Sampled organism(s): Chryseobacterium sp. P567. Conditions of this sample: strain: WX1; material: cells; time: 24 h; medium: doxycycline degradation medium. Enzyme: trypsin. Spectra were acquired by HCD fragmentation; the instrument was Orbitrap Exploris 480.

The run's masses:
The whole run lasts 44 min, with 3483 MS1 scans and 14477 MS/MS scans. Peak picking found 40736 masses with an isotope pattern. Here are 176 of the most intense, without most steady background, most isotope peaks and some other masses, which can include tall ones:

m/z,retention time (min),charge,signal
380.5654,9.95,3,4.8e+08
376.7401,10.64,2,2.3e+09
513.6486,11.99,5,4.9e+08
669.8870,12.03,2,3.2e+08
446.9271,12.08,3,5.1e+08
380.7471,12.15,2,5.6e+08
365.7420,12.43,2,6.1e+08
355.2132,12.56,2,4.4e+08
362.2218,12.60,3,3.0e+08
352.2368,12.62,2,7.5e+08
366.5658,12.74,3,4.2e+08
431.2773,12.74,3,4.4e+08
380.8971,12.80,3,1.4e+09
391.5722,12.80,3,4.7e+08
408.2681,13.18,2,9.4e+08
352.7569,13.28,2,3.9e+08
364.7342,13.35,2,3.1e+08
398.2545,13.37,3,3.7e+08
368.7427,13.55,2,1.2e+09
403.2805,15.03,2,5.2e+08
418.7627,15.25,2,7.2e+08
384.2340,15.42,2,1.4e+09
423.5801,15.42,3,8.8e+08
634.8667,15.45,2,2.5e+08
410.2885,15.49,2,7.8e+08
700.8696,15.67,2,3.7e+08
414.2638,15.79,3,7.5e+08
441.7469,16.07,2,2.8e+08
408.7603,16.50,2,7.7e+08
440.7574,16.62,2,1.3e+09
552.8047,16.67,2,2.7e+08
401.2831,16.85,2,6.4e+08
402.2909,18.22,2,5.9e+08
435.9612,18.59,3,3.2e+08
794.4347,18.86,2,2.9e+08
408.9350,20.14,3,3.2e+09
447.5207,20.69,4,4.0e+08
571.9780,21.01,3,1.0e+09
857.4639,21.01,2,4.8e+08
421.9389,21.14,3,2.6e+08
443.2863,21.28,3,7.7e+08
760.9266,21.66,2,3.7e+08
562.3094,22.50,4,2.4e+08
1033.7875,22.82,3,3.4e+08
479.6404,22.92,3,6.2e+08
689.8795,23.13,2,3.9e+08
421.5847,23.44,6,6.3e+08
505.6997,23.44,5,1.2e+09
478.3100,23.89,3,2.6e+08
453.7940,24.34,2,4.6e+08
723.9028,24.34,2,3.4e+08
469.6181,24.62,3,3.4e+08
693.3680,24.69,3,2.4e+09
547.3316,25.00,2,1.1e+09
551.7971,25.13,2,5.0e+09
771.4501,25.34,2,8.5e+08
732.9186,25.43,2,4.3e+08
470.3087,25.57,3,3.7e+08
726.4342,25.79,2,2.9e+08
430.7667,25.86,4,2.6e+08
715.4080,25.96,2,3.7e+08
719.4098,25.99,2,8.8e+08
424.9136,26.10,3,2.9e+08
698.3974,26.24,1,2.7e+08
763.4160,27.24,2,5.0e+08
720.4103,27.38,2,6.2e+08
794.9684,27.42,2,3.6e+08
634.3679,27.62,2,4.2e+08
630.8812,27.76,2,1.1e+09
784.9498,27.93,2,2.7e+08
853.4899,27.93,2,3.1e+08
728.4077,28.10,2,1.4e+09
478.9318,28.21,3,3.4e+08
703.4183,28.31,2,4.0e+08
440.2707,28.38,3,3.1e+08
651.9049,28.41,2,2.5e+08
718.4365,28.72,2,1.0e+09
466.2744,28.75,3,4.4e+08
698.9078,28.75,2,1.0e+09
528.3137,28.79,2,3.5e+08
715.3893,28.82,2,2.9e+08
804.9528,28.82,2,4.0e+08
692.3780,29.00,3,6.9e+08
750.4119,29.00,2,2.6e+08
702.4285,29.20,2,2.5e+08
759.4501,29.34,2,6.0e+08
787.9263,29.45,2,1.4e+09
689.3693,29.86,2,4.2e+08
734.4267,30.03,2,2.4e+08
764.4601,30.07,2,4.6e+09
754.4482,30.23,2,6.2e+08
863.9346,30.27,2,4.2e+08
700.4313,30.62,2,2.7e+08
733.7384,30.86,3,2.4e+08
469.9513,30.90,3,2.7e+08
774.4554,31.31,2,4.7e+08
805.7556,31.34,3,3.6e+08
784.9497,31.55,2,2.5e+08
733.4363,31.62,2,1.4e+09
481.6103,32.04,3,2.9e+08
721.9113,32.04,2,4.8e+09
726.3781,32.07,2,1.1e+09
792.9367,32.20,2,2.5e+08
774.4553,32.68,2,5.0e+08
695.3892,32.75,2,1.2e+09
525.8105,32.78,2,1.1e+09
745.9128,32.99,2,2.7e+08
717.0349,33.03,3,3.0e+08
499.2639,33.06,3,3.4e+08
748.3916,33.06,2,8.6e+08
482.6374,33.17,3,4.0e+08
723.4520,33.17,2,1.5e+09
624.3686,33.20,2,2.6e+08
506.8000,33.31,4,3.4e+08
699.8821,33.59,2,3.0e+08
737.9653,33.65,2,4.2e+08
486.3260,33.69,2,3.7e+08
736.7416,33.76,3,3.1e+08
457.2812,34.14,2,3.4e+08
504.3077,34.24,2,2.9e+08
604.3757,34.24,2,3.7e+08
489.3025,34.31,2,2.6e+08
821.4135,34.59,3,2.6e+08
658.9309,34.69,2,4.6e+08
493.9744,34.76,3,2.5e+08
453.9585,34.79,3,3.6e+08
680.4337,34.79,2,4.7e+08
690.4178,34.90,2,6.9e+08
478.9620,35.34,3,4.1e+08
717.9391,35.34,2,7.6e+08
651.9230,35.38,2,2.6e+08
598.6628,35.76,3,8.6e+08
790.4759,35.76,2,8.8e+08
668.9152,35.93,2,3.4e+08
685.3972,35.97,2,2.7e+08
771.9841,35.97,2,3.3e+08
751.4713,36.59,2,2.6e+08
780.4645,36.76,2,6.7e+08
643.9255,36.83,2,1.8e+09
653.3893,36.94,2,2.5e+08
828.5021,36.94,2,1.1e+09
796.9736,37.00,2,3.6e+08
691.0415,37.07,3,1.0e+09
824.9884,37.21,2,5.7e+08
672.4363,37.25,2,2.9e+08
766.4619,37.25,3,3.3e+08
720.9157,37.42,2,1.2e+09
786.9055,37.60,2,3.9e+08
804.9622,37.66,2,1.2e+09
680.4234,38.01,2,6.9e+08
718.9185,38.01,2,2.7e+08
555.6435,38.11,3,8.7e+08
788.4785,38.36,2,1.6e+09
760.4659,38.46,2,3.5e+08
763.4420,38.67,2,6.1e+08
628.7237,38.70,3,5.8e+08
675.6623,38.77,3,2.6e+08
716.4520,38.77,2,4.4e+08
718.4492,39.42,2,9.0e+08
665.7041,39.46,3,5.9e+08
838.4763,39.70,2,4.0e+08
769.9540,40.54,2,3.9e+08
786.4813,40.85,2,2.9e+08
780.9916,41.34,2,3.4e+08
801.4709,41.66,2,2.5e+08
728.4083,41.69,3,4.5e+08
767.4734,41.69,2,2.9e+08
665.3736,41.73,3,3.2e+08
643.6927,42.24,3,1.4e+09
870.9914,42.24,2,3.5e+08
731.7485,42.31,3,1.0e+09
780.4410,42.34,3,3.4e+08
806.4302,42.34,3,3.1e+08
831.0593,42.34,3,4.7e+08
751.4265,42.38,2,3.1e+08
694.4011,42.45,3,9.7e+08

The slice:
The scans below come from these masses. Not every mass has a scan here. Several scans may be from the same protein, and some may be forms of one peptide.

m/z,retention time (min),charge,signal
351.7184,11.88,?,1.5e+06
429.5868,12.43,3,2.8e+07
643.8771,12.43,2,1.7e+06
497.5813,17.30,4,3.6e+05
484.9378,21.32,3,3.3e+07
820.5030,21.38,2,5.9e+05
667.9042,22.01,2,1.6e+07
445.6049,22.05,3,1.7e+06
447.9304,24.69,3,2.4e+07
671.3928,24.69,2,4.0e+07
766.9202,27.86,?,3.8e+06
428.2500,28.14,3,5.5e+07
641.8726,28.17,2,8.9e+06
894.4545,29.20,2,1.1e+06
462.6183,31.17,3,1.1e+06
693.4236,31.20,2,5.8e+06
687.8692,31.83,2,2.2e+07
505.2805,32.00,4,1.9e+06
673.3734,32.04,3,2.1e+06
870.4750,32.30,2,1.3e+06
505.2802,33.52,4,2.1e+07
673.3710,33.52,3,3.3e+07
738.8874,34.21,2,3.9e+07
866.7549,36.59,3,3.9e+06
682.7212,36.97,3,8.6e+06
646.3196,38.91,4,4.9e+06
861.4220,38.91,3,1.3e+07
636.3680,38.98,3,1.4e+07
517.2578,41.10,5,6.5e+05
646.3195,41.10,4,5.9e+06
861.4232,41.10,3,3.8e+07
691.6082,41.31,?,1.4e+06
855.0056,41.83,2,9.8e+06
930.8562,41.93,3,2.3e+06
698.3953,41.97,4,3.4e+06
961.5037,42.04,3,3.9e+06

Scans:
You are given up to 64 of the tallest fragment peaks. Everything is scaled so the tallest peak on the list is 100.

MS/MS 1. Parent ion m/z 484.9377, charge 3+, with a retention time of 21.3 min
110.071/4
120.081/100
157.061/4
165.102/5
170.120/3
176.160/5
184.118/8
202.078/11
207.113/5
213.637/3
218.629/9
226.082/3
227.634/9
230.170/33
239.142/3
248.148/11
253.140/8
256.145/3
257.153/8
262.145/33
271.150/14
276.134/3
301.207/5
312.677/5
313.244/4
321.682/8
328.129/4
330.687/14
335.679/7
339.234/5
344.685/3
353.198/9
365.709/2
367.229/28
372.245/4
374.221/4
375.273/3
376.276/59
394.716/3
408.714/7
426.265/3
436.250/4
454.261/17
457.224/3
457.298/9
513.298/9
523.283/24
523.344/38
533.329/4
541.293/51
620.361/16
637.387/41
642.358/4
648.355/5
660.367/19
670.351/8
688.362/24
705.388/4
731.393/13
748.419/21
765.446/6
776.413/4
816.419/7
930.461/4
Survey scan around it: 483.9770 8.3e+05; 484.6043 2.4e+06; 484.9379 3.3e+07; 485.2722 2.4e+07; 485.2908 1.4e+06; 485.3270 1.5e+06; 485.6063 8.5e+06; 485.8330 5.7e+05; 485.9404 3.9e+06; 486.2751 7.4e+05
Top hit: [+229.1629]-HSSFQNFK[+229.1629]
Match probability: 99%
Peak labels: 376.276 y1, 523.344 y2, 637.387 y3, 765.446 y4, 367.229 b1, 184.118 b1^2, 454.261 b2, 227.634 b2^2, 541.293 b3, 271.150 b3^2, 688.362 b4, 344.685 b4^2, 816.419 b5, 408.714 b5^2, 930.461 b6, 620.361 y3-17, 748.419 y4-17, 436.250 b2-18, 218.629 b2-18^2, 523.283 b3-18, 262.145 b3-18^2, 670.351 b4-18, 335.679 b4-18^2, 457.224 b6-17^2, 339.234 a1, 426.265 a2, 513.298 a3, 660.367 a4, 276.134 internal FQ, 110.071 imm(H), 120.081 imm(F), 230.170 whole tag

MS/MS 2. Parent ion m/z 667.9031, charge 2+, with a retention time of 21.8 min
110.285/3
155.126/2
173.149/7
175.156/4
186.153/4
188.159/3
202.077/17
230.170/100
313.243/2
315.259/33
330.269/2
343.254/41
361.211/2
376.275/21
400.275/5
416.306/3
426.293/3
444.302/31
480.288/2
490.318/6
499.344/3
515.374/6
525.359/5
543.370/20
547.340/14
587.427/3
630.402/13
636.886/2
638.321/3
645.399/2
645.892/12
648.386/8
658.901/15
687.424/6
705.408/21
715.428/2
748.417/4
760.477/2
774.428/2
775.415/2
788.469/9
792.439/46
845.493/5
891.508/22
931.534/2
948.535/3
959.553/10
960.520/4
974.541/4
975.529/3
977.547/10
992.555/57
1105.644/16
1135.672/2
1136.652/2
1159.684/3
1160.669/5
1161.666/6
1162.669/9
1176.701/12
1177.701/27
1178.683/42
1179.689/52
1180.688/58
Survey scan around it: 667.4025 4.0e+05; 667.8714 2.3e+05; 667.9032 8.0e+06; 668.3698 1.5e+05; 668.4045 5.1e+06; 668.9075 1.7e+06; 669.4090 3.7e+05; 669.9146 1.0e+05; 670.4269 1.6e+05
Top hit: [+229.1629]-VTISGTGNK[+229.1629]
Match probability: 99%
Peak labels: 376.275 y1, 490.318 y2, 547.340 y3, 648.386 y4, 705.408 y5, 792.439 y6, 543.370 b3, 630.402 b4, 687.424 b5, 788.469 b6, 845.493 b7, 774.428 y6-18, 775.415 y6-17, 525.359 b3-18, 515.374 a3, 760.477 a6, 658.901 precursor-18^2, 230.170 whole tag

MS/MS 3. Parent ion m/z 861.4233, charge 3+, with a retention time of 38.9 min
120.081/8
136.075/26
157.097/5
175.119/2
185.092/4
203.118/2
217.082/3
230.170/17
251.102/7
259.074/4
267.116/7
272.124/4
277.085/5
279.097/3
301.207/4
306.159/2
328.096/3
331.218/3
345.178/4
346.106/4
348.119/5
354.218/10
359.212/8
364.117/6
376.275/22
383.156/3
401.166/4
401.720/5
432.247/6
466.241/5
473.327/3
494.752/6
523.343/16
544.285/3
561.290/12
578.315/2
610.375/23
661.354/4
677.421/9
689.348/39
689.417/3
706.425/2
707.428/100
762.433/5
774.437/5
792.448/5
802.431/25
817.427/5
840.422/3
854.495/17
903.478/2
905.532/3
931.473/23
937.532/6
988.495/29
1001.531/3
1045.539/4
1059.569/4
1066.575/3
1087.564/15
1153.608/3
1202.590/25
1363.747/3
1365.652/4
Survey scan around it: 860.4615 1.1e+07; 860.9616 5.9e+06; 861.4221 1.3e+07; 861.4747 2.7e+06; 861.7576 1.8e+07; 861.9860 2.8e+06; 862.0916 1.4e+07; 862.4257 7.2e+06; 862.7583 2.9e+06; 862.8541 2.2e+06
Top hit: [+229.1629]-AMEQIEGVDYSEM[+15.9949]FPSFK[+229.1629]
Match probability: 99%
Peak labels: 376.275 y1, 523.343 y2, 610.375 y3, 707.428 y4, 354.218 y4^2, 854.495 y5, 1001.531 y6, 301.207 b1, 432.247 b2, 561.290 b3, 689.348 b4, 802.431 b5, 931.473 b6, 988.495 b7, 1087.564 b8, 1202.590 b9, 1365.652 b10, 689.417 y4-18, 937.532 y6-64, 1066.575 y7-64, 1153.608 y8-64, 661.354 a4, 774.437 a5, 903.478 a6, 1059.569 a8, 157.097 internal GV, 185.092 internal PS, 217.082 internal SE, 251.102 internal YS, 259.074 internal EM[+15.9949]-18, 272.124 internal GVD, 277.085 internal EM[+15.9949], 279.097 internal DY, 346.106 internal SEM[+15.9949]-18, 364.117 internal SEM[+15.9949], 401.166 internal EGVD, 120.081 imm(F), 136.075 imm(Y), 230.170 whole tag

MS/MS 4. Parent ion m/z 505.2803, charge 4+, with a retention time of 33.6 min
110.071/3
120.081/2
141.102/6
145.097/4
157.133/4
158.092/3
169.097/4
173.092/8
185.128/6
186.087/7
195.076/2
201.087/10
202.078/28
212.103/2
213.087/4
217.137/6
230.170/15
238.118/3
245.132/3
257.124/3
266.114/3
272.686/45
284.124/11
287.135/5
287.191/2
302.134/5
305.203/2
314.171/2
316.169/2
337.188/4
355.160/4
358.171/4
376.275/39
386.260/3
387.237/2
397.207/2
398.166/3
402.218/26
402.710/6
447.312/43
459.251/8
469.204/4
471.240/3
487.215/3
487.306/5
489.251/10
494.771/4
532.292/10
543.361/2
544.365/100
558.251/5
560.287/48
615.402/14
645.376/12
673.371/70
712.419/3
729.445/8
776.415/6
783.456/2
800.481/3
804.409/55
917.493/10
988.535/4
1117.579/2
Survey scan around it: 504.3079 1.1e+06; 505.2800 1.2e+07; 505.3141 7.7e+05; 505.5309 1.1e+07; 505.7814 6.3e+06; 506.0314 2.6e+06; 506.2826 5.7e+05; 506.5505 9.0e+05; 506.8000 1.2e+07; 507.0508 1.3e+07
Top hit: [+229.1629]-GN[+0.9840]SALMIAETANAPAK[+229.1629]
Match probability: 99%
Peak labels: 376.275 y1, 447.312 y2, 544.365 y3, 272.686 y3^2, 615.402 y4, 729.445 y5, 800.481 y6, 287.191 b1, 402.218 b2, 489.251 b3, 560.287 b4, 673.371 b5, 804.409 b6, 917.493 b7, 988.535 b8, 1117.579 b9, 712.419 y5-17, 783.456 y6-17, 471.240 b3-18, 532.292 a4, 645.376 a5, 776.415 a6, 141.102 internal AP-28, 145.097 internal TA-28, 157.133 internal AL-28, 158.092 internal AN-28, 169.097 internal AP, 173.092 internal TA, 185.128 internal AL, 186.087 internal AN, 201.087 internal AE, 217.137 internal LM-28, 245.132 internal LM, 257.124 internal ANA, 284.124 internal AET-18, 287.135 internal TAN, 302.134 internal AET, 314.171 internal IAE, 316.169 internal ALM, 358.171 internal TANA, 230.170 whole tag

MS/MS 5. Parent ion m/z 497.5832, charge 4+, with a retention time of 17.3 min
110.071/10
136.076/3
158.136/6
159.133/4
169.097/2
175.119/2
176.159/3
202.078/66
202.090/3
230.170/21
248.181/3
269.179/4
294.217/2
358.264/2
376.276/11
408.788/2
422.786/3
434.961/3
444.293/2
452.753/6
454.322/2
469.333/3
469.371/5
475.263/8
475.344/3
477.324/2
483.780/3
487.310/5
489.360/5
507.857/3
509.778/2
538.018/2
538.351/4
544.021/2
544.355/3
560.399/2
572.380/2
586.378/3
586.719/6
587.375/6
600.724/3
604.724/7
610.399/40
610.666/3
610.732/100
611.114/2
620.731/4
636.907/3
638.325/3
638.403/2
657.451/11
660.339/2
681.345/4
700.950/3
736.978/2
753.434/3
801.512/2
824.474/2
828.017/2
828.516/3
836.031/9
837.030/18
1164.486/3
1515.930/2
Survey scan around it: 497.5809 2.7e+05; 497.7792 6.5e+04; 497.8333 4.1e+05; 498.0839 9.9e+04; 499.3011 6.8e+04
Top hit: K[+229.1629]K[+229.1629]EEK[+229.1629]PALK[+229.1629]
Match probability: 45%
Alternatives: [+229.1629]-KK[+229.1629]EEK[+229.1629]PALK[+229.1629], 45%
The fragments leave the site open.
Peak labels (top candidate): 376.276 y1, 489.360 y2, 560.399 y3, 657.451 y4, 507.857 y5^2, 572.380 y6^2, 636.907 y7^2, 544.021 y8^3, 358.264 b2^2, 422.786 b3^2, 487.310 b4^2, 444.293 b5^3, 538.018 b8^3, 230.170 whole tag, 538.351 b8^3+i, 544.355 y8^3+i

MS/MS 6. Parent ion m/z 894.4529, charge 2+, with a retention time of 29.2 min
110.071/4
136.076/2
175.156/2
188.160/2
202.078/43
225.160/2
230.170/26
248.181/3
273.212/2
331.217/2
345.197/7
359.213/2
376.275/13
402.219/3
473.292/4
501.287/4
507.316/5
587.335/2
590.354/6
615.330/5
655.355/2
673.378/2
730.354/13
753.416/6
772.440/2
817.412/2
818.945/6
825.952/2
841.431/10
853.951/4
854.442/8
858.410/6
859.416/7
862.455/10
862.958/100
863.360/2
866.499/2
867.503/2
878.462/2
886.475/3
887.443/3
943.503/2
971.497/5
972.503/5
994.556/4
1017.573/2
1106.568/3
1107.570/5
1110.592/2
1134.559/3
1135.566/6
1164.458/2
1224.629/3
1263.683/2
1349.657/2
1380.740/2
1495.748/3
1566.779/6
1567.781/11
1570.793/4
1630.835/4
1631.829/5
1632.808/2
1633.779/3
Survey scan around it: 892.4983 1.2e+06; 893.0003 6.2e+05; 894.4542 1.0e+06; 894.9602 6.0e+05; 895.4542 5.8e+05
Top hit: [+229.1629]-DGVNDQIYM[+15.9949]MK[+229.1629]
Match probability: 98%
Peak labels: 376.275 y1, 507.316 y2, 817.412 y4, 345.197 b1, 402.219 b2, 501.287 b3, 615.330 b4, 730.354 b5, 858.410 b6, 971.497 b7, 1134.559 b8, 590.354 y3-64, 753.416 y4-64, 866.499 y5-64, 994.556 y6-64, 473.292 a3, 587.335 a4, 943.503 a7, 1106.568 a8, 862.455 precursor-64^2, 136.076 imm(Y), 230.170 whole tag, 867.503 y5-64+i, 972.503 b7+i

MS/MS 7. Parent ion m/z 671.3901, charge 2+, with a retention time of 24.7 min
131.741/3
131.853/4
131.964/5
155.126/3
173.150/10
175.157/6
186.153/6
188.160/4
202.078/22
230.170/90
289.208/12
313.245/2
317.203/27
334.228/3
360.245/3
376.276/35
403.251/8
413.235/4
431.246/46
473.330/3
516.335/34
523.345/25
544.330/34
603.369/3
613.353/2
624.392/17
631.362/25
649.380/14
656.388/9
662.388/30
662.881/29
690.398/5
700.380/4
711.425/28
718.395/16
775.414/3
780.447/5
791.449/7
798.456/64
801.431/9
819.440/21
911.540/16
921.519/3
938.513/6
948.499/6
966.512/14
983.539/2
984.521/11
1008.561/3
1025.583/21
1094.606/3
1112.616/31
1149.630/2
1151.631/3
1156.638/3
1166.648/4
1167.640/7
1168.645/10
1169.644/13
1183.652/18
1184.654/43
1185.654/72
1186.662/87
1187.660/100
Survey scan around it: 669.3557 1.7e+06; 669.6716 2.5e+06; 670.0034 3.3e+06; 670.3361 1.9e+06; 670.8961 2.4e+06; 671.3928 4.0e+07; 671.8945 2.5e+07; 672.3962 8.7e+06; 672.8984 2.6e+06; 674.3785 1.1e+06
Top hit: [+229.1629]-SNISSTFK[+229.1629]
Match probability: 99%
Peak labels: 376.276 y1, 523.345 y2, 624.392 y3, 711.425 y4, 798.456 y5, 911.540 y6, 1025.583 y7, 317.203 b1, 431.246 b2, 544.330 b3, 631.362 b4, 718.395 b5, 819.440 b6, 966.512 b7, 780.447 y5-18, 1008.561 y7-17, 413.235 b2-18, 613.353 b4-18, 700.380 b5-18, 801.431 b6-18, 948.499 b7-18, 289.208 a1, 403.251 a2, 516.335 a3, 603.369 a4, 690.398 a5, 791.449 a6, 938.513 a7, 662.388 precursor-18^2, 662.881 precursor-17^2, 230.170 whole tag

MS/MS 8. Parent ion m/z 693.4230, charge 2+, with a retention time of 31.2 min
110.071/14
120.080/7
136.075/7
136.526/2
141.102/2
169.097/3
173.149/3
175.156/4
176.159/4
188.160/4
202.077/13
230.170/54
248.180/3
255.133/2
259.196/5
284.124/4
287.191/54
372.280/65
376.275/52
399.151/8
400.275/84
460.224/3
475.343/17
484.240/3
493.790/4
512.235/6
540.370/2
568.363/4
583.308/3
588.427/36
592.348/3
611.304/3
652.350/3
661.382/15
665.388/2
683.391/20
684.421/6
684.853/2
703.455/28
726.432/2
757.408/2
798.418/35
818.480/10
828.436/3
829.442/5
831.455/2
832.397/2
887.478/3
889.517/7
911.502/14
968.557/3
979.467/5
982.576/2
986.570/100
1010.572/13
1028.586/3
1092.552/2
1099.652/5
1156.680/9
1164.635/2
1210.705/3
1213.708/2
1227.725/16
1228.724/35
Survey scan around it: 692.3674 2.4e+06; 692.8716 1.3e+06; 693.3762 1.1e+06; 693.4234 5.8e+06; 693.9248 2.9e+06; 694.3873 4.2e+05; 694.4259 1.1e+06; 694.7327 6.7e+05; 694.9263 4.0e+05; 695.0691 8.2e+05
Top hit: [+229.1629]-GIPADDLVK[+229.1629]
Match probability: 99%
Peak labels: 376.275 y1, 475.343 y2, 588.427 y3, 703.455 y4, 818.480 y5, 889.517 y6, 986.570 y7, 493.790 y7^2, 1099.652 y8, 287.191 b1, 400.275 b2, 568.363 b4, 683.391 b5, 798.418 b6, 911.502 b7, 1010.572 b8, 968.557 y7-18, 259.196 a1, 372.280 a2, 540.370 a4, 982.576 a8, 684.421 precursor-18^2, 141.102 internal PA-28, 169.097 internal PA, 284.124 internal PAD, 399.151 internal PADD, 512.235 internal PADDL, 611.304 internal PADDLV, 230.170 whole tag

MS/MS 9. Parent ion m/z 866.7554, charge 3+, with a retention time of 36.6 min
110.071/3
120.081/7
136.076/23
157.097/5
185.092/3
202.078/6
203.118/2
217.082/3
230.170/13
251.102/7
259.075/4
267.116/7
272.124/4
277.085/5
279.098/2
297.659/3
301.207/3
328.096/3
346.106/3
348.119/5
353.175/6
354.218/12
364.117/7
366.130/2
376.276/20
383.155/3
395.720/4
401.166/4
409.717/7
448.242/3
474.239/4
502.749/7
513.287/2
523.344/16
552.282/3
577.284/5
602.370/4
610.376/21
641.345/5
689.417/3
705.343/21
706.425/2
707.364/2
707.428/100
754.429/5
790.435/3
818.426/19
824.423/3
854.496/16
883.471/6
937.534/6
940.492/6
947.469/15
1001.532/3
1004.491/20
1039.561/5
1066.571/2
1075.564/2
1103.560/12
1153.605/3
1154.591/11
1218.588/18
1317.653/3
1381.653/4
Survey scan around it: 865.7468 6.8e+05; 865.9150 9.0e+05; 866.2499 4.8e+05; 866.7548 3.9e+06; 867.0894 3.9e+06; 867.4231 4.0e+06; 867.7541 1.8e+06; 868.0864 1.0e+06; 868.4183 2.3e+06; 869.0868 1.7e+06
Relative to scan 3, the neutral mass is about 16.00 Da heavier. The peaks in common include scan 3's b1, y1, y2, y3, y4, y4^2, y5 and y6. Moved by the same mass: that scan's b2 to 448.242, b3 to 577.284, b4 to 705.343, b5 to 818.426, b6 to 947.469.
Top hit: [+229.1629]-AM[+15.9949]EQIEGVDYSEM[+15.9949]FPSFK[+229.1629]
Match probability: 99%
Peak labels: 376.276 y1, 523.344 y2, 610.376 y3, 707.428 y4, 354.218 y4^2, 854.496 y5, 1001.532 y6, 301.207 b1, 448.242 b2, 577.284 b3, 705.343 b4, 818.426 b5, 947.469 b6, 1004.491 b7, 1103.560 b8, 1218.588 b9, 1381.653 b10, 689.417 y4-18, 937.534 y6-64, 1066.571 y7-64, 1153.605 y8-64, 513.287 b3-64, 641.345 b4-64, 754.429 b5-64, 883.471 b6-64, 940.492 b7-64, 1039.561 b8-64, 1154.591 b9-64, 1317.653 b10-64, 790.435 a5, 1075.564 a8, 157.097 internal GV, 185.092 internal PS, 217.082 internal SE, 251.102 internal YS, 259.075 internal M[+15.9949]E-18, 272.124 internal GVD, 277.085 internal M[+15.9949]E, 279.098 internal DY, 346.106 internal SEM[+15.9949]-18, 348.119 internal DYS-18, 364.117 internal SEM[+15.9949], 366.130 internal DYS, 401.166 internal EGVD, 120.081 imm(F), 136.076 imm(Y), 230.170 whole tag

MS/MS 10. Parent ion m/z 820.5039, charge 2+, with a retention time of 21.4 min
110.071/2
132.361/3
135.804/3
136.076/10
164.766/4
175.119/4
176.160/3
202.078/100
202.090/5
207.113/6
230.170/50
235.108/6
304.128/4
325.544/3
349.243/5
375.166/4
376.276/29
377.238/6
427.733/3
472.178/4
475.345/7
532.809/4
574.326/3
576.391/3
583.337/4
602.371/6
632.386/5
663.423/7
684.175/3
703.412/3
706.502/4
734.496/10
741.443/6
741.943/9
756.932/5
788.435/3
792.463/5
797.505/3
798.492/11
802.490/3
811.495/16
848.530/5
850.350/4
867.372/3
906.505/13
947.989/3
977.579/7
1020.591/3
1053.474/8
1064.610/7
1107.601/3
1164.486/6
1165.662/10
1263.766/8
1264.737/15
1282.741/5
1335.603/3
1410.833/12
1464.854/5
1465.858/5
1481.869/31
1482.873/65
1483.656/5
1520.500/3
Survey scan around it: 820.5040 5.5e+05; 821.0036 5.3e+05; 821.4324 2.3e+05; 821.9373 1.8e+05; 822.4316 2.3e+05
Top hit: [+229.1629]-FK[+229.1629]NESTVK[+229.1629]
Match probability: 99%
Peak labels: 376.276 y1, 475.345 y2, 576.391 y3, 663.423 y4, 792.463 y5, 906.505 y6, 1263.766 y7, 632.386 y7^2, 377.238 b1, 734.496 b2, 848.530 b3, 977.579 b4, 1064.610 b5, 532.809 b5^2, 1165.662 b6, 583.337 b6^2, 1264.737 b7, 574.326 b6-18^2, 349.243 a1, 706.502 a2, 811.495 precursor-18^2, 230.170 whole tag

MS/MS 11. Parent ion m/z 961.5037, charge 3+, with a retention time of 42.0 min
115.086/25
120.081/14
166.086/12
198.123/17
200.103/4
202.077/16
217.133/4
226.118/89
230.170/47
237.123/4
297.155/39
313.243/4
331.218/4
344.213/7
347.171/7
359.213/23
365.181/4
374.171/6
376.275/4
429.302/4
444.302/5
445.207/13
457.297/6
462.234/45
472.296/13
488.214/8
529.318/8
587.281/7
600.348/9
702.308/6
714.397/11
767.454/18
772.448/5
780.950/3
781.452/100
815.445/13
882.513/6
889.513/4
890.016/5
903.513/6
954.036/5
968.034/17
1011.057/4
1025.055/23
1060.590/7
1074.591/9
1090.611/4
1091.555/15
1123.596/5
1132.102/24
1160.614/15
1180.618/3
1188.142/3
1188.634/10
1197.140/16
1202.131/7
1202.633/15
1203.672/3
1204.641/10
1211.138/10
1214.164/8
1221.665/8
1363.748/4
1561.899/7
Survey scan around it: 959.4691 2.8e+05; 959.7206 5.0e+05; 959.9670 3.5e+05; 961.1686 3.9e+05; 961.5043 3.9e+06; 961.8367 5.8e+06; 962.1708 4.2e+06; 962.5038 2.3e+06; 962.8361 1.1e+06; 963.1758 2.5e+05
Top hit: [+229.1629]-EIGANTFELK[+229.1629]PFENVDGTPQAF
Match probability: 99%
Peak labels: 166.086 y1, 237.123 y2, 365.181 y3, 462.234 y4, 359.213 b1, 472.296 b2, 529.318 b3, 714.397 b5, 815.445 b6, 1091.555 b8, 1204.641 b9, 1561.899 b10, 781.452 b10^2, 903.513 b12^2, 968.034 b13^2, 1025.055 b14^2, 1074.591 b15^2, 1132.102 b16^2, 1160.614 b17^2, 1211.138 b18^2, 347.171 y3-18, 445.207 y4-17, 772.448 b10-18^2, 1123.596 b16-17^2, 1202.131 b18-18^2, 1202.633 b18-17^2, 331.218 a1, 444.302 a2, 198.123 internal PQ-28, 200.103 internal QA, 226.118 internal PQ, 297.155 internal PQA, 374.171 internal PFE, 488.214 internal PFEN, 587.281 internal PFENV, 702.308 internal PFENVD, 120.081 imm(F), 230.170 whole tag

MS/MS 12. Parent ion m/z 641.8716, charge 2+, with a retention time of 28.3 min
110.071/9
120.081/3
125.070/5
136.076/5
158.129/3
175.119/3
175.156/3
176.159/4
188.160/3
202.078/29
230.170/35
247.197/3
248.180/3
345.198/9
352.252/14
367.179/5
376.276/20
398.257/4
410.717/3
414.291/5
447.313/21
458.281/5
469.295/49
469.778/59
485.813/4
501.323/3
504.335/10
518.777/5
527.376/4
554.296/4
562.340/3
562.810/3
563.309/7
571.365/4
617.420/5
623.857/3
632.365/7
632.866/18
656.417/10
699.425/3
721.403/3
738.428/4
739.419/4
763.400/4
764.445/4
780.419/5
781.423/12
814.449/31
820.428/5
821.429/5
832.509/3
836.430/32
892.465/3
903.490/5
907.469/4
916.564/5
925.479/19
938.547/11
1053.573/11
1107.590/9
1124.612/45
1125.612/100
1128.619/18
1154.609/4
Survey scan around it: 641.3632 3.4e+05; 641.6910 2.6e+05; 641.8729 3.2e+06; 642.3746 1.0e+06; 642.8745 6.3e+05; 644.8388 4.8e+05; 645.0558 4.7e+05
Top hit: [+229.1629]-DLLQDAK[+229.1629], carrying a sodium ion in place of a proton (+21.982 Da) at an undetermined site
Match probability: 90%
Peak labels: 376.276 y1, 447.313 y2, 938.547 y6, 469.778 y6^2, 345.198 b1, 458.281 b2, 571.365 b3, 699.425 b4, 836.430 b5, 907.469 b6, 632.866 precursor-18^2, 230.170 whole tag

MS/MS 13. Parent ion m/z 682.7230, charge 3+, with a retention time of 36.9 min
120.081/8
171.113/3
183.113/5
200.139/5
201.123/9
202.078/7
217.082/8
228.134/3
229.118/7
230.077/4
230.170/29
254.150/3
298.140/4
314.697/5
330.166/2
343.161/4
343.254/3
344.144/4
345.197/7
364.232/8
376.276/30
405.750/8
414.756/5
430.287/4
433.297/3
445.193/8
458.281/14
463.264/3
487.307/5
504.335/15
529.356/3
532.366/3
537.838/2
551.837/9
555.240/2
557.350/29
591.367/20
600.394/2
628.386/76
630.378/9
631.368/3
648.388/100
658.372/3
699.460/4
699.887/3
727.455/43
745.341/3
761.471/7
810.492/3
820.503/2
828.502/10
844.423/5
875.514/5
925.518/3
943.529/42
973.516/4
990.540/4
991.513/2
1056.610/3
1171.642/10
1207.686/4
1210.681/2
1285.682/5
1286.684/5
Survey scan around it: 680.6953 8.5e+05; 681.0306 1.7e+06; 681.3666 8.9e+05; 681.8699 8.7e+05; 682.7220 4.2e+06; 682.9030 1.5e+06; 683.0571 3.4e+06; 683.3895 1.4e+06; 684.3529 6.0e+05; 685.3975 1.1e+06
Top hit: [+229.1629]-DIVAVTDLDNIGSQK[+229.1629]
Match probability: 99%
Peak labels: 376.276 y1, 504.335 y2, 591.367 y3, 648.388 y4, 761.471 y5, 875.514 y6, 990.540 y7, 345.197 b1, 458.281 b2, 557.350 b3, 628.386 b4, 727.455 b5, 828.502 b6, 943.529 b7, 1056.610 b8, 1171.642 b9, 1285.682 b10, 487.307 y2-17, 630.378 y4-18, 973.516 y7-17, 810.492 b6-18, 925.518 b7-18, 430.287 a2, 529.356 a3, 600.394 a4, 699.460 a5, 171.113 internal VA, 183.113 internal VT-18, 200.139 internal NI-28, 201.123 internal VT, 217.082 internal TD, 228.134 internal NI, 229.118 internal DL, 230.077 internal DN, 330.166 internal TDL, 343.161 internal LDN, 344.144 internal DLD, 445.193 internal TDLD, 230.170 whole tag, 1286.684 b10+i

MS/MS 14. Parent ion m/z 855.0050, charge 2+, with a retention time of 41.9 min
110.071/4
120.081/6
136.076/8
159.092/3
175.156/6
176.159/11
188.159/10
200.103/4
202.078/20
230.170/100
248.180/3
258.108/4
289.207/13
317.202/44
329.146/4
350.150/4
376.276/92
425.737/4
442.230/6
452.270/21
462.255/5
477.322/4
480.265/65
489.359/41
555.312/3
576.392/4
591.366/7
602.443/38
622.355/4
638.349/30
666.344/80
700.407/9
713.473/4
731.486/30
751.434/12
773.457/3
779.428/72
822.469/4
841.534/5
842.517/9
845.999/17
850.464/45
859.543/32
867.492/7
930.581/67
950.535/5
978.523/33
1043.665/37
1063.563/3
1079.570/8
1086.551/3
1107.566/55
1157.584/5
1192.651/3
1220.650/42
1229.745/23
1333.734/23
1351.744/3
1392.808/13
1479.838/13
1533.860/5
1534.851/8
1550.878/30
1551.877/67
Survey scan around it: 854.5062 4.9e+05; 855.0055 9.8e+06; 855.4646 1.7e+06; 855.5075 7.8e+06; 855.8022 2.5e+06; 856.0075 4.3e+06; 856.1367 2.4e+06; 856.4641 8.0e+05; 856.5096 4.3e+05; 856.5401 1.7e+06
Top hit: [+229.1629]-SYWLAQELIK[+229.1629]
Match probability: 99%
Peak labels: 376.276 y1, 489.359 y2, 602.443 y3, 731.486 y4, 859.543 y5, 930.581 y6, 1043.665 y7, 1229.745 y8, 1392.808 y9, 317.202 b1, 480.265 b2, 666.344 b3, 779.428 b4, 850.464 b5, 978.523 b6, 1107.566 b7, 1220.650 b8, 1333.734 b9, 713.473 y4-18, 841.534 y5-18, 842.517 y5-17, 462.255 b2-18, 289.207 a1, 452.270 a2, 638.349 a3, 751.434 a4, 822.469 a5, 950.535 a6, 1079.570 a7, 1192.651 a8, 845.999 precursor-18^2, 200.103 internal AQ, 258.108 internal QE, 329.146 internal AQE, 350.150 internal YW, 442.230 internal LAQE, 136.076 imm(Y), 159.092 imm(W), 230.170 whole tag

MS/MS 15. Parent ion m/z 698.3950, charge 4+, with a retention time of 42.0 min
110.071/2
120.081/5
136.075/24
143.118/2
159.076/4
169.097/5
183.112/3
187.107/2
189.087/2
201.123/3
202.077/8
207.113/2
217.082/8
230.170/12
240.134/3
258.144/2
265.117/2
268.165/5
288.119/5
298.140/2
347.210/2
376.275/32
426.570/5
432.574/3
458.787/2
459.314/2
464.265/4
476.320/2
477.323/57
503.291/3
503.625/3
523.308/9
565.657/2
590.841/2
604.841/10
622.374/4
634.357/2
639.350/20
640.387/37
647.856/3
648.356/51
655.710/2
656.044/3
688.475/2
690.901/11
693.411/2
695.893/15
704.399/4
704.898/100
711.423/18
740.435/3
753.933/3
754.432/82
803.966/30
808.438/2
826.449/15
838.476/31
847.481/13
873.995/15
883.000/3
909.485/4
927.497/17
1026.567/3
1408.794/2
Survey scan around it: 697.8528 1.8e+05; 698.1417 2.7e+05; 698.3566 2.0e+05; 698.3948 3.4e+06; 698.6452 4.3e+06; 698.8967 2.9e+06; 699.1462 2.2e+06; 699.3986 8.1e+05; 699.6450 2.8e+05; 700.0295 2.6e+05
Top hit: [+229.1629]-TK[+229.1629]PMEYSLVVSAVTDAYTK[+229.1629]
Match probability: 98%
Peak labels: 376.275 y1, 477.323 y2, 640.387 y3, 711.423 y4, 826.449 y5, 927.497 y6, 1026.567 y7, 688.475 b2, 458.787 b4^2, 523.308 b5^2, 604.841 b6^2, 648.356 b7^2, 1408.794 b8, 704.898 b8^2, 754.432 b9^2, 803.966 b10^2, 847.481 b11^2, 883.000 b12^2, 459.314 y2-18, 622.374 y3-18, 693.411 y4-18, 347.210 y4-18^2, 808.438 y5-18, 909.485 y6-18, 639.350 b7-18^2, 695.893 b8-18^2, 838.476 b11-18^2, 873.995 b12-18^2, 159.076 internal SA, 169.097 internal VS-18, 183.112 internal SL-18, 187.107 internal VS, 189.087 internal TD-28, 201.123 internal SL, 217.082 internal TD, 240.134 internal VSA-18, 258.144 internal VSA, 265.117 internal YT, 288.119 internal TDA, 136.075 imm(Y), 230.170 whole tag

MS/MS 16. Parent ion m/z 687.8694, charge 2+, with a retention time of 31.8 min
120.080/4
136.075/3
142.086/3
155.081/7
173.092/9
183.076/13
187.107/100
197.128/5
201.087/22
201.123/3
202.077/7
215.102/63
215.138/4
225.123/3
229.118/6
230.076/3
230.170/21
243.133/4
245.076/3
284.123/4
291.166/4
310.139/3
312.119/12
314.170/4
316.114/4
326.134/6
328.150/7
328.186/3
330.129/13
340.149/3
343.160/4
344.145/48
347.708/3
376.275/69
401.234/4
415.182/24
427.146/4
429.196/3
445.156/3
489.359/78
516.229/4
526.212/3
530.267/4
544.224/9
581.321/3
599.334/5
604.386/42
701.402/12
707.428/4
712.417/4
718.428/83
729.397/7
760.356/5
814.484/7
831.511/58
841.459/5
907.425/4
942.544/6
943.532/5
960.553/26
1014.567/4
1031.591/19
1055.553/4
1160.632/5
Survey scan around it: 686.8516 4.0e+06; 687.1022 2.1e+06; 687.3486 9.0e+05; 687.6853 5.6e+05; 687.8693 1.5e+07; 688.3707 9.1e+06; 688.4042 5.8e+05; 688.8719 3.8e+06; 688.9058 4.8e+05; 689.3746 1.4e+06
Top hit: DVEAELNDLK[+229.1629]
Match probability: 99%
Peak labels: 376.275 y1, 489.359 y2, 604.386 y3, 718.428 y4, 831.511 y5, 960.553 y6, 1031.591 y7, 1160.632 y8, 215.102 b2, 344.145 b3, 415.182 b4, 544.224 b5, 701.402 y4-17, 814.484 y5-17, 942.544 y6-18, 943.532 y6-17, 1014.567 y7-17, 326.134 b3-18, 526.212 b5-18, 187.107 a2, 516.229 a5, 173.092 internal EA-28, 183.076 internal EA-18, 201.087 internal EA, 201.123 internal VE-28, 215.138 internal EL-28, 225.123 internal EL-18, 229.118 internal VE, 230.076 internal ND, 243.133 internal EL, 312.119 internal EAE-18, 314.170 internal AEL, 330.129 internal EAE, 343.160 internal LND, 429.196 internal VEAE, 230.170 whole tag

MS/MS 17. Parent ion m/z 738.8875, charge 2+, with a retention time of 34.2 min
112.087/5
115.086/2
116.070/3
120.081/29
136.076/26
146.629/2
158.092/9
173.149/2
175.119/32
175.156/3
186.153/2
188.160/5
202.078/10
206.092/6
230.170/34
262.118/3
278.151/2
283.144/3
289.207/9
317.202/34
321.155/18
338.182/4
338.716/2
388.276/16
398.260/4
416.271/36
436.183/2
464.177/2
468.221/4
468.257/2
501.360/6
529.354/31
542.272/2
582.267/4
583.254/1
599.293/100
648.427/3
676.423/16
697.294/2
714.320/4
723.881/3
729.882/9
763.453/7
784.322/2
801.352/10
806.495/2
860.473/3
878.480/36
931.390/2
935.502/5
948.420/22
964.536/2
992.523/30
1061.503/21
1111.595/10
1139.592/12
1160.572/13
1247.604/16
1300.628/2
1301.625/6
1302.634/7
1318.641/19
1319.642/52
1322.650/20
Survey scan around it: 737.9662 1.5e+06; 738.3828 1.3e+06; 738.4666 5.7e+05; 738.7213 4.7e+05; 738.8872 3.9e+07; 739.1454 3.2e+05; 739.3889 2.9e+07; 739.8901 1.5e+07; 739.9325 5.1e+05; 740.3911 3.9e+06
Top hit: [+229.1629]-SVIFSDGGFYR
Match probability: 99%
Peak labels: 175.119 y1, 338.182 y2, 542.272 y4, 599.293 y5, 714.320 y6, 801.352 y7, 948.420 y8, 1061.503 y9, 1160.572 y10, 317.202 b1, 416.271 b2, 529.354 b3, 676.423 b4, 763.453 b5, 878.480 b6, 935.502 b7, 992.523 b8, 1139.592 b9, 158.092 y1-17, 321.155 y2-17, 468.221 y3-17, 582.267 y5-17, 697.294 y6-17, 784.322 y7-17, 931.390 y8-17, 398.260 b2-18, 860.473 b6-18, 289.207 a1, 388.276 a2, 501.360 a3, 648.427 a4, 964.536 a8, 1111.595 a9, 729.882 precursor-18^2, 262.118 internal GGF, 112.087 imm(R-17), 120.081 imm(F), 136.076 imm(Y), 230.170 whole tag

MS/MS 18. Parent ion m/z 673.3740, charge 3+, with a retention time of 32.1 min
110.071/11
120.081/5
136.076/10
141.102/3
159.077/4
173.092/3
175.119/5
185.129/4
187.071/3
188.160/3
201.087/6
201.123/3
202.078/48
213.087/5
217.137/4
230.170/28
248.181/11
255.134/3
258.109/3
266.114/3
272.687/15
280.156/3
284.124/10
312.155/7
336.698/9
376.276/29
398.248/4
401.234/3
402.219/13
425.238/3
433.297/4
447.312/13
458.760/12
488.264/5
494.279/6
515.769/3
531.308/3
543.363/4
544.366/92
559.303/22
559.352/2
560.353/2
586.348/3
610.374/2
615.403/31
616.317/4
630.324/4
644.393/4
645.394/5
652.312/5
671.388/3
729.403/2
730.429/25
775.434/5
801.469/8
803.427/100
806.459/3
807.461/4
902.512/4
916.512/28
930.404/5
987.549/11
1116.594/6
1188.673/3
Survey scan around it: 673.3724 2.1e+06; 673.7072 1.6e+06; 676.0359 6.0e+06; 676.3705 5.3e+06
The same neutral mass as scan 4, at another charge. A modification may sit on another residue here, which would move the fragments between the two sites. The peaks in common include scan 4's y1, y2, y3, y3^2 and y4.
Top hit: [+229.1629]-GNSALMIAETAN[+0.9840]APAK[+229.1629]
Match probability: 99%
Peak labels: 376.276 y1, 447.312 y2, 544.366 y3, 272.687 y3^2, 615.403 y4, 730.429 y5, 801.469 y6, 902.512 y7, 401.234 b2, 488.264 b3, 559.303 b4, 803.427 b6, 916.512 b7, 987.549 b8, 1116.594 b9, 531.308 a4, 775.434 a6, 159.077 internal SA, 173.092 internal TA, 185.129 internal AL, 187.071 internal AN[+0.9840], 201.087 internal AE, 258.109 internal AN[+0.9840]A, 284.124 internal N[+0.9840]AP, 230.170 whole tag

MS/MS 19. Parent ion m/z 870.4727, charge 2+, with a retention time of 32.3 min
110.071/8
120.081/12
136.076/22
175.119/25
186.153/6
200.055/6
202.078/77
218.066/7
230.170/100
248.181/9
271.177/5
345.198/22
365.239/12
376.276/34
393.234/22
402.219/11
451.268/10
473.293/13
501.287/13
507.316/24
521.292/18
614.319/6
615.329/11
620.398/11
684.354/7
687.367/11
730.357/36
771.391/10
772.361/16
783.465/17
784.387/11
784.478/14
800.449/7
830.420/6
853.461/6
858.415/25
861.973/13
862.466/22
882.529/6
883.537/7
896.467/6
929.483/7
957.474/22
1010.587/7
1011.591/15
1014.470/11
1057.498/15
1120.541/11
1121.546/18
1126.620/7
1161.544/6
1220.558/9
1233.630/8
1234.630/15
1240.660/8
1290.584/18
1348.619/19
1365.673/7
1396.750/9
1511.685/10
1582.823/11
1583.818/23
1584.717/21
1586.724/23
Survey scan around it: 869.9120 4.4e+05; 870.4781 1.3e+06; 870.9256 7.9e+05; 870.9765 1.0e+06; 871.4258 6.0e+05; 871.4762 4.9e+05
Top hit: [+229.1629]-DGVNDQVYLMK[+229.1629]
Match probability: 99%
Peak labels: 376.276 y1, 507.316 y2, 620.398 y3, 783.465 y4, 882.529 y5, 1010.587 y6, 345.198 b1, 402.219 b2, 501.287 b3, 615.329 b4, 730.357 b5, 858.415 b6, 957.474 b7, 1120.541 b8, 1233.630 b9, 473.293 a3, 830.420 a6, 929.483 a7, 136.076 imm(Y), 230.170 whole tag, 883.537 y5+i

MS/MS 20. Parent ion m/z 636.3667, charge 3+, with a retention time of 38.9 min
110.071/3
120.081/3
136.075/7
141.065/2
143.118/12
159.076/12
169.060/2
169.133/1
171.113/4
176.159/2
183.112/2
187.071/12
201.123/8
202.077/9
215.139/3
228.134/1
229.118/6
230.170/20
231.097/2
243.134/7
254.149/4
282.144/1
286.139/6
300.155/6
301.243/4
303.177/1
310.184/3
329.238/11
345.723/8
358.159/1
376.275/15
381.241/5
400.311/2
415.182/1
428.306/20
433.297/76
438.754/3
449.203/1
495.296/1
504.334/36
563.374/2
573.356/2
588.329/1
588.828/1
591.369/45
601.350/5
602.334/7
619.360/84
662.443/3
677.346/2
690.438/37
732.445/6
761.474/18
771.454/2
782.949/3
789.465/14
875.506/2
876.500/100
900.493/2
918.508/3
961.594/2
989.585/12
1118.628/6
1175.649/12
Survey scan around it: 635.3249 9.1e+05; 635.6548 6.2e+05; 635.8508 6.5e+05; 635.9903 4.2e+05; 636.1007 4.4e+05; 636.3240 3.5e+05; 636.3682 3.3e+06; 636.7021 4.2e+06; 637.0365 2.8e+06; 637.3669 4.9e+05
Top hit: [+229.1629]-VVYVADLEGLN[+0.9840]AGK[+229.1629]
Match probability: 99%
Peak labels: 376.275 y1, 433.297 y2, 504.334 y3, 619.360 y4, 310.184 y4^2, 732.445 y5, 789.465 y6, 918.508 y7, 329.238 b1, 428.306 b2, 591.369 b3, 690.438 b4, 761.474 b5, 876.500 b6, 989.585 b7, 1118.628 b8, 1175.649 b9, 601.350 y4-18, 602.334 y4-17, 900.493 y7-18, 573.356 b3-18, 301.243 a1, 400.311 a2, 563.374 a3, 662.443 a4, 961.594 a7, 143.118 internal VA-28, 159.076 internal AD-28, 171.113 internal VA, 187.071 internal AD, 201.123 internal DL-28, 215.139 internal LE-28, 229.118 internal DL, 243.134 internal LE, 286.139 internal VAD, 300.155 internal ADL, 358.159 internal DLE, 415.182 internal DLEG, 449.203 internal YVAD, 136.075 imm(Y), 230.170 whole tag

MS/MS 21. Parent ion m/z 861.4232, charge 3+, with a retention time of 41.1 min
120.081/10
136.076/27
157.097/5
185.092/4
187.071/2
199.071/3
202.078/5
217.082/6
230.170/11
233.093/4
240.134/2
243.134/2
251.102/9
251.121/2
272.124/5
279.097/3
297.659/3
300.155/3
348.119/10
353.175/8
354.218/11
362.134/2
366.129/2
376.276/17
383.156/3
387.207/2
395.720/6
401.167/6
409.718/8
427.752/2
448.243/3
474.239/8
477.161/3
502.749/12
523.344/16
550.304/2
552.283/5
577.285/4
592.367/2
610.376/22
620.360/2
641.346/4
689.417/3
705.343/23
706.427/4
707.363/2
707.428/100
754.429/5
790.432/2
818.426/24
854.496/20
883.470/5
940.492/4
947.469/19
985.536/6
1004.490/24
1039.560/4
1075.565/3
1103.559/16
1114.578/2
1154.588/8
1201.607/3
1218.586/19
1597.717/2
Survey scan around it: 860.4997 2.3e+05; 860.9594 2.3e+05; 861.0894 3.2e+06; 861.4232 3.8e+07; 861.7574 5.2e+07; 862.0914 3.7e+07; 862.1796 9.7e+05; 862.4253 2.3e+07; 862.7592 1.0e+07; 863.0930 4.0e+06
Same precursor as scan 3, but 2 min later. A modification may sit on another residue here, which would move the fragments between the two sites. The peaks in common include scan 3's y1, y2, y3, y4, y4^2 and y5.
Top hit: [+229.1629]-AM[+15.9949]EQIEGVDYSEMFPSFK[+229.1629]
Match probability: 99%
Peak labels: 376.276 y1, 523.344 y2, 610.376 y3, 707.428 y4, 354.218 y4^2, 854.496 y5, 427.752 y5^2, 985.536 y6, 1114.578 y7, 1201.607 y8, 448.243 b2, 577.285 b3, 705.343 b4, 818.426 b5, 947.469 b6, 1004.490 b7, 1103.559 b8, 1218.586 b9, 1597.717 b12, 592.367 y3-18, 689.417 y4-18, 641.346 b4-64, 754.429 b5-64, 883.470 b6-64, 940.492 b7-64, 1039.560 b8-64, 1154.588 b9-64, 790.432 a5, 1075.565 a8, 157.097 internal GV, 185.092 internal PS, 187.071 internal EG, 199.071 internal SE-18, 217.082 internal SE, 233.093 internal YS-18, 243.134 internal IE, 251.102 internal YS, 272.124 internal GVD, 279.097 internal DY, 300.155 internal IEG, 348.119 internal SEM, 366.129 internal DYS, 401.167 internal EGVD, 120.081 imm(F), 136.076 imm(Y), 230.170 whole tag

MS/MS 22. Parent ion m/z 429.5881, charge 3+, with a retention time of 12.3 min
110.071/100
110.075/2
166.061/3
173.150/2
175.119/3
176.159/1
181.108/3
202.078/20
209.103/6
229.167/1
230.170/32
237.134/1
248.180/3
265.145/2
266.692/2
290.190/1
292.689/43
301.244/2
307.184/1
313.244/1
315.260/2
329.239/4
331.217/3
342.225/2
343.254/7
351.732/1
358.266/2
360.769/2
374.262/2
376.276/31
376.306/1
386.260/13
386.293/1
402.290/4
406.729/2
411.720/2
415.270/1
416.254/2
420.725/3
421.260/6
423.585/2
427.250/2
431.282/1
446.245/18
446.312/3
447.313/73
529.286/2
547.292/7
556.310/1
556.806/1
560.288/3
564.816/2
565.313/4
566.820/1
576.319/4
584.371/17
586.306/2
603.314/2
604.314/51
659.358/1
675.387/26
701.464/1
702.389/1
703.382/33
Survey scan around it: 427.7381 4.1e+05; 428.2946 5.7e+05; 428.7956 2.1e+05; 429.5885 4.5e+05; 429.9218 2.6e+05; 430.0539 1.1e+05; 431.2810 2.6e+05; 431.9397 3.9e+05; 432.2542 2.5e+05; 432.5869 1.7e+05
Top hit: [+229.1629]-TDTGVHAK[+229.1629]
Match probability: 99%
Peak labels: 376.276 y1, 447.313 y2, 584.371 y3, 292.689 y3^2, 342.225 y4^2, 421.260 y6^2, 331.217 b1, 446.245 b2, 547.292 b3, 604.314 b4, 703.382 b5, 420.725 b6^2, 358.266 y1-18, 529.286 b3-18, 586.306 b4-18, 411.720 b6-18^2, 576.319 a4, 675.387 a5, 423.585 precursor-18^3, 181.108 internal HA-28, 209.103 internal HA, 237.134 internal VH, 110.071 imm(H), 230.170 whole tag

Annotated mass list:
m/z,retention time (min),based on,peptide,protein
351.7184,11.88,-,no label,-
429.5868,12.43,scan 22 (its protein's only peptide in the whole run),[+229.1629]-TDTGVHAK[+229.1629],truA (rests on one peptide)
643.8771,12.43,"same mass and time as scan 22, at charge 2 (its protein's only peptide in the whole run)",[+229.1629]-TDTGVHAK[+229.1629],truA (rests on one peptide)
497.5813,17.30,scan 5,K[+229.1629]K[+229.1629]EEK[+229.1629]PALK[+229.1629] (site uncertain),rplJ
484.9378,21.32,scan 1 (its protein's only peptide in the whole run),[+229.1629]-HSSFQNFK[+229.1629],Uncharacterized protein (A0ABM8KAF9) (rests on one peptide)
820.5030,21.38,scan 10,[+229.1629]-FK[+229.1629]NESTVK[+229.1629],DUF2723 domain-containing protein (A0A411DN68)
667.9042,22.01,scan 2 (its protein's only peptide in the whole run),[+229.1629]-VTISGTGNK[+229.1629],DUF3060 domain-containing protein (A0A411DJI0) (rests on one peptide)
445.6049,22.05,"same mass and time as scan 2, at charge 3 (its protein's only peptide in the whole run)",[+229.1629]-VTISGTGNK[+229.1629],DUF3060 domain-containing protein (A0A411DJI0) (rests on one peptide)
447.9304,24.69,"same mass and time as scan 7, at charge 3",[+229.1629]-SNISSTFK[+229.1629],YtxH domain-containing protein (A0A411DTI9)
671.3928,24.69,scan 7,[+229.1629]-SNISSTFK[+229.1629],YtxH domain-containing protein (A0A411DTI9)
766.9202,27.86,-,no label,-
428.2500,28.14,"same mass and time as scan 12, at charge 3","[+229.1629]-DLLQDAK[+229.1629] and a sodium ion in place of a proton (+21.982 Da), position not fixed by the fragments",rplJ
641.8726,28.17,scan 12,[+229.1629]-DLLQDAK[+229.1629] + a sodium ion in place of a proton (+21.982 Da) (site open),rplJ
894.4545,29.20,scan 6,[+229.1629]-DGVNDQIYM[+15.9949]MK[+229.1629],DUF2723 domain-containing protein (A0A411DN68)
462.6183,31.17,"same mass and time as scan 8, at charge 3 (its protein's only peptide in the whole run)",[+229.1629]-GIPADDLVK[+229.1629],histidine kinase (A0A411DNK1) (rests on one peptide)
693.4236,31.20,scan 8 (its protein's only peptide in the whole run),[+229.1629]-GIPADDLVK[+229.1629],histidine kinase (A0A411DNK1) (rests on one peptide)
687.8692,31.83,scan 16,DVEAELNDLK[+229.1629],YtxH domain-containing protein (A0A411DTI9)
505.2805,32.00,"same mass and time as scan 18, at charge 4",[+229.1629]-GNSALMIAETAN[+0.9840]APAK[+229.1629],rplJ
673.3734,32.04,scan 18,[+229.1629]-GNSALMIAETAN[+0.9840]APAK[+229.1629],rplJ
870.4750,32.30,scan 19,[+229.1629]-DGVNDQVYLMK[+229.1629],a variant or close relative of DUF2723 domain-containing protein (A0A411DN68)
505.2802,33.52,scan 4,[+229.1629]-GN[+0.9840]SALMIAETANAPAK[+229.1629],rplJ
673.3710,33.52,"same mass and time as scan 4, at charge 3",[+229.1629]-GN[+0.9840]SALMIAETANAPAK[+229.1629],rplJ
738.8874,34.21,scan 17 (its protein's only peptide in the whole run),[+229.1629]-SVIFSDGGFYR,Uncharacterized protein (A0A4U8VU62) (rests on one peptide)
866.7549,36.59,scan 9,[+229.1629]-AM[+15.9949]EQIEGVDYSEM[+15.9949]FPSFK[+229.1629],rplJ
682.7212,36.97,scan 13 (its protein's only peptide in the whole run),[+229.1629]-DIVAVTDLDNIGSQK[+229.1629],N-acetyltransferase (A0A411DL83) (rests on one peptide)
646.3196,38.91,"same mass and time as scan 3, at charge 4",[+229.1629]-AMEQIEGVDYSEM[+15.9949]FPSFK[+229.1629],rplJ
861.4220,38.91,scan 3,[+229.1629]-AMEQIEGVDYSEM[+15.9949]FPSFK[+229.1629],rplJ
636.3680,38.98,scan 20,[+229.1629]-VVYVADLEGLN[+0.9840]AGK[+229.1629],rplJ
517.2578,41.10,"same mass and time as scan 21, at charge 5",[+229.1629]-AM[+15.9949]EQIEGVDYSEMFPSFK[+229.1629],rplJ
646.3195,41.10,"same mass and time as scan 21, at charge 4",[+229.1629]-AM[+15.9949]EQIEGVDYSEMFPSFK[+229.1629],rplJ
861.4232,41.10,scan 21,[+229.1629]-AM[+15.9949]EQIEGVDYSEMFPSFK[+229.1629],rplJ
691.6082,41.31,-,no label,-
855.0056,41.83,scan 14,[+229.1629]-SYWLAQELIK[+229.1629],Glycosyltransferase WbuB (A0A411DQU2)
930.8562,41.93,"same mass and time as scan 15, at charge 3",[+229.1629]-TK[+229.1629]PMEYSLVVSAVTDAYTK[+229.1629],DUF2723 domain-containing protein (A0A411DN68)
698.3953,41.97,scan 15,[+229.1629]-TK[+229.1629]PMEYSLVVSAVTDAYTK[+229.1629],DUF2723 domain-containing protein (A0A411DN68)
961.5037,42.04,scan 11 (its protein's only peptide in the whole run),[+229.1629]-EIGANTFELK[+229.1629]PFENVDGTPQAF,Molecular chaperone GroES (A0A411DNQ0) (rests on one peptide)

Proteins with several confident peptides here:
- Scans 3, 4, 5, 9, 12, 18, 20 and 21: 5 peptides of Large ribosomal subunit protein uL10 (rplJ, A0A411DI83, Chryseobacterium indologenes). These scans cover residues 15-35, 61-94 and 101-109 of its 195 residues.
- Scans 6, 10, 15 and 19: 4 peptides of DUF2723 domain-containing protein (EU348_11280, A0A411DN68, Chryseobacterium indologenes) or of its close relatives.
- Scans 7 and 16: 2 peptides of YtxH domain-containing protein (EU348_22025, A0A411DTI9, Chryseobacterium indologenes). These scans cover residues 68-75 and 106-115 of its 116 residues.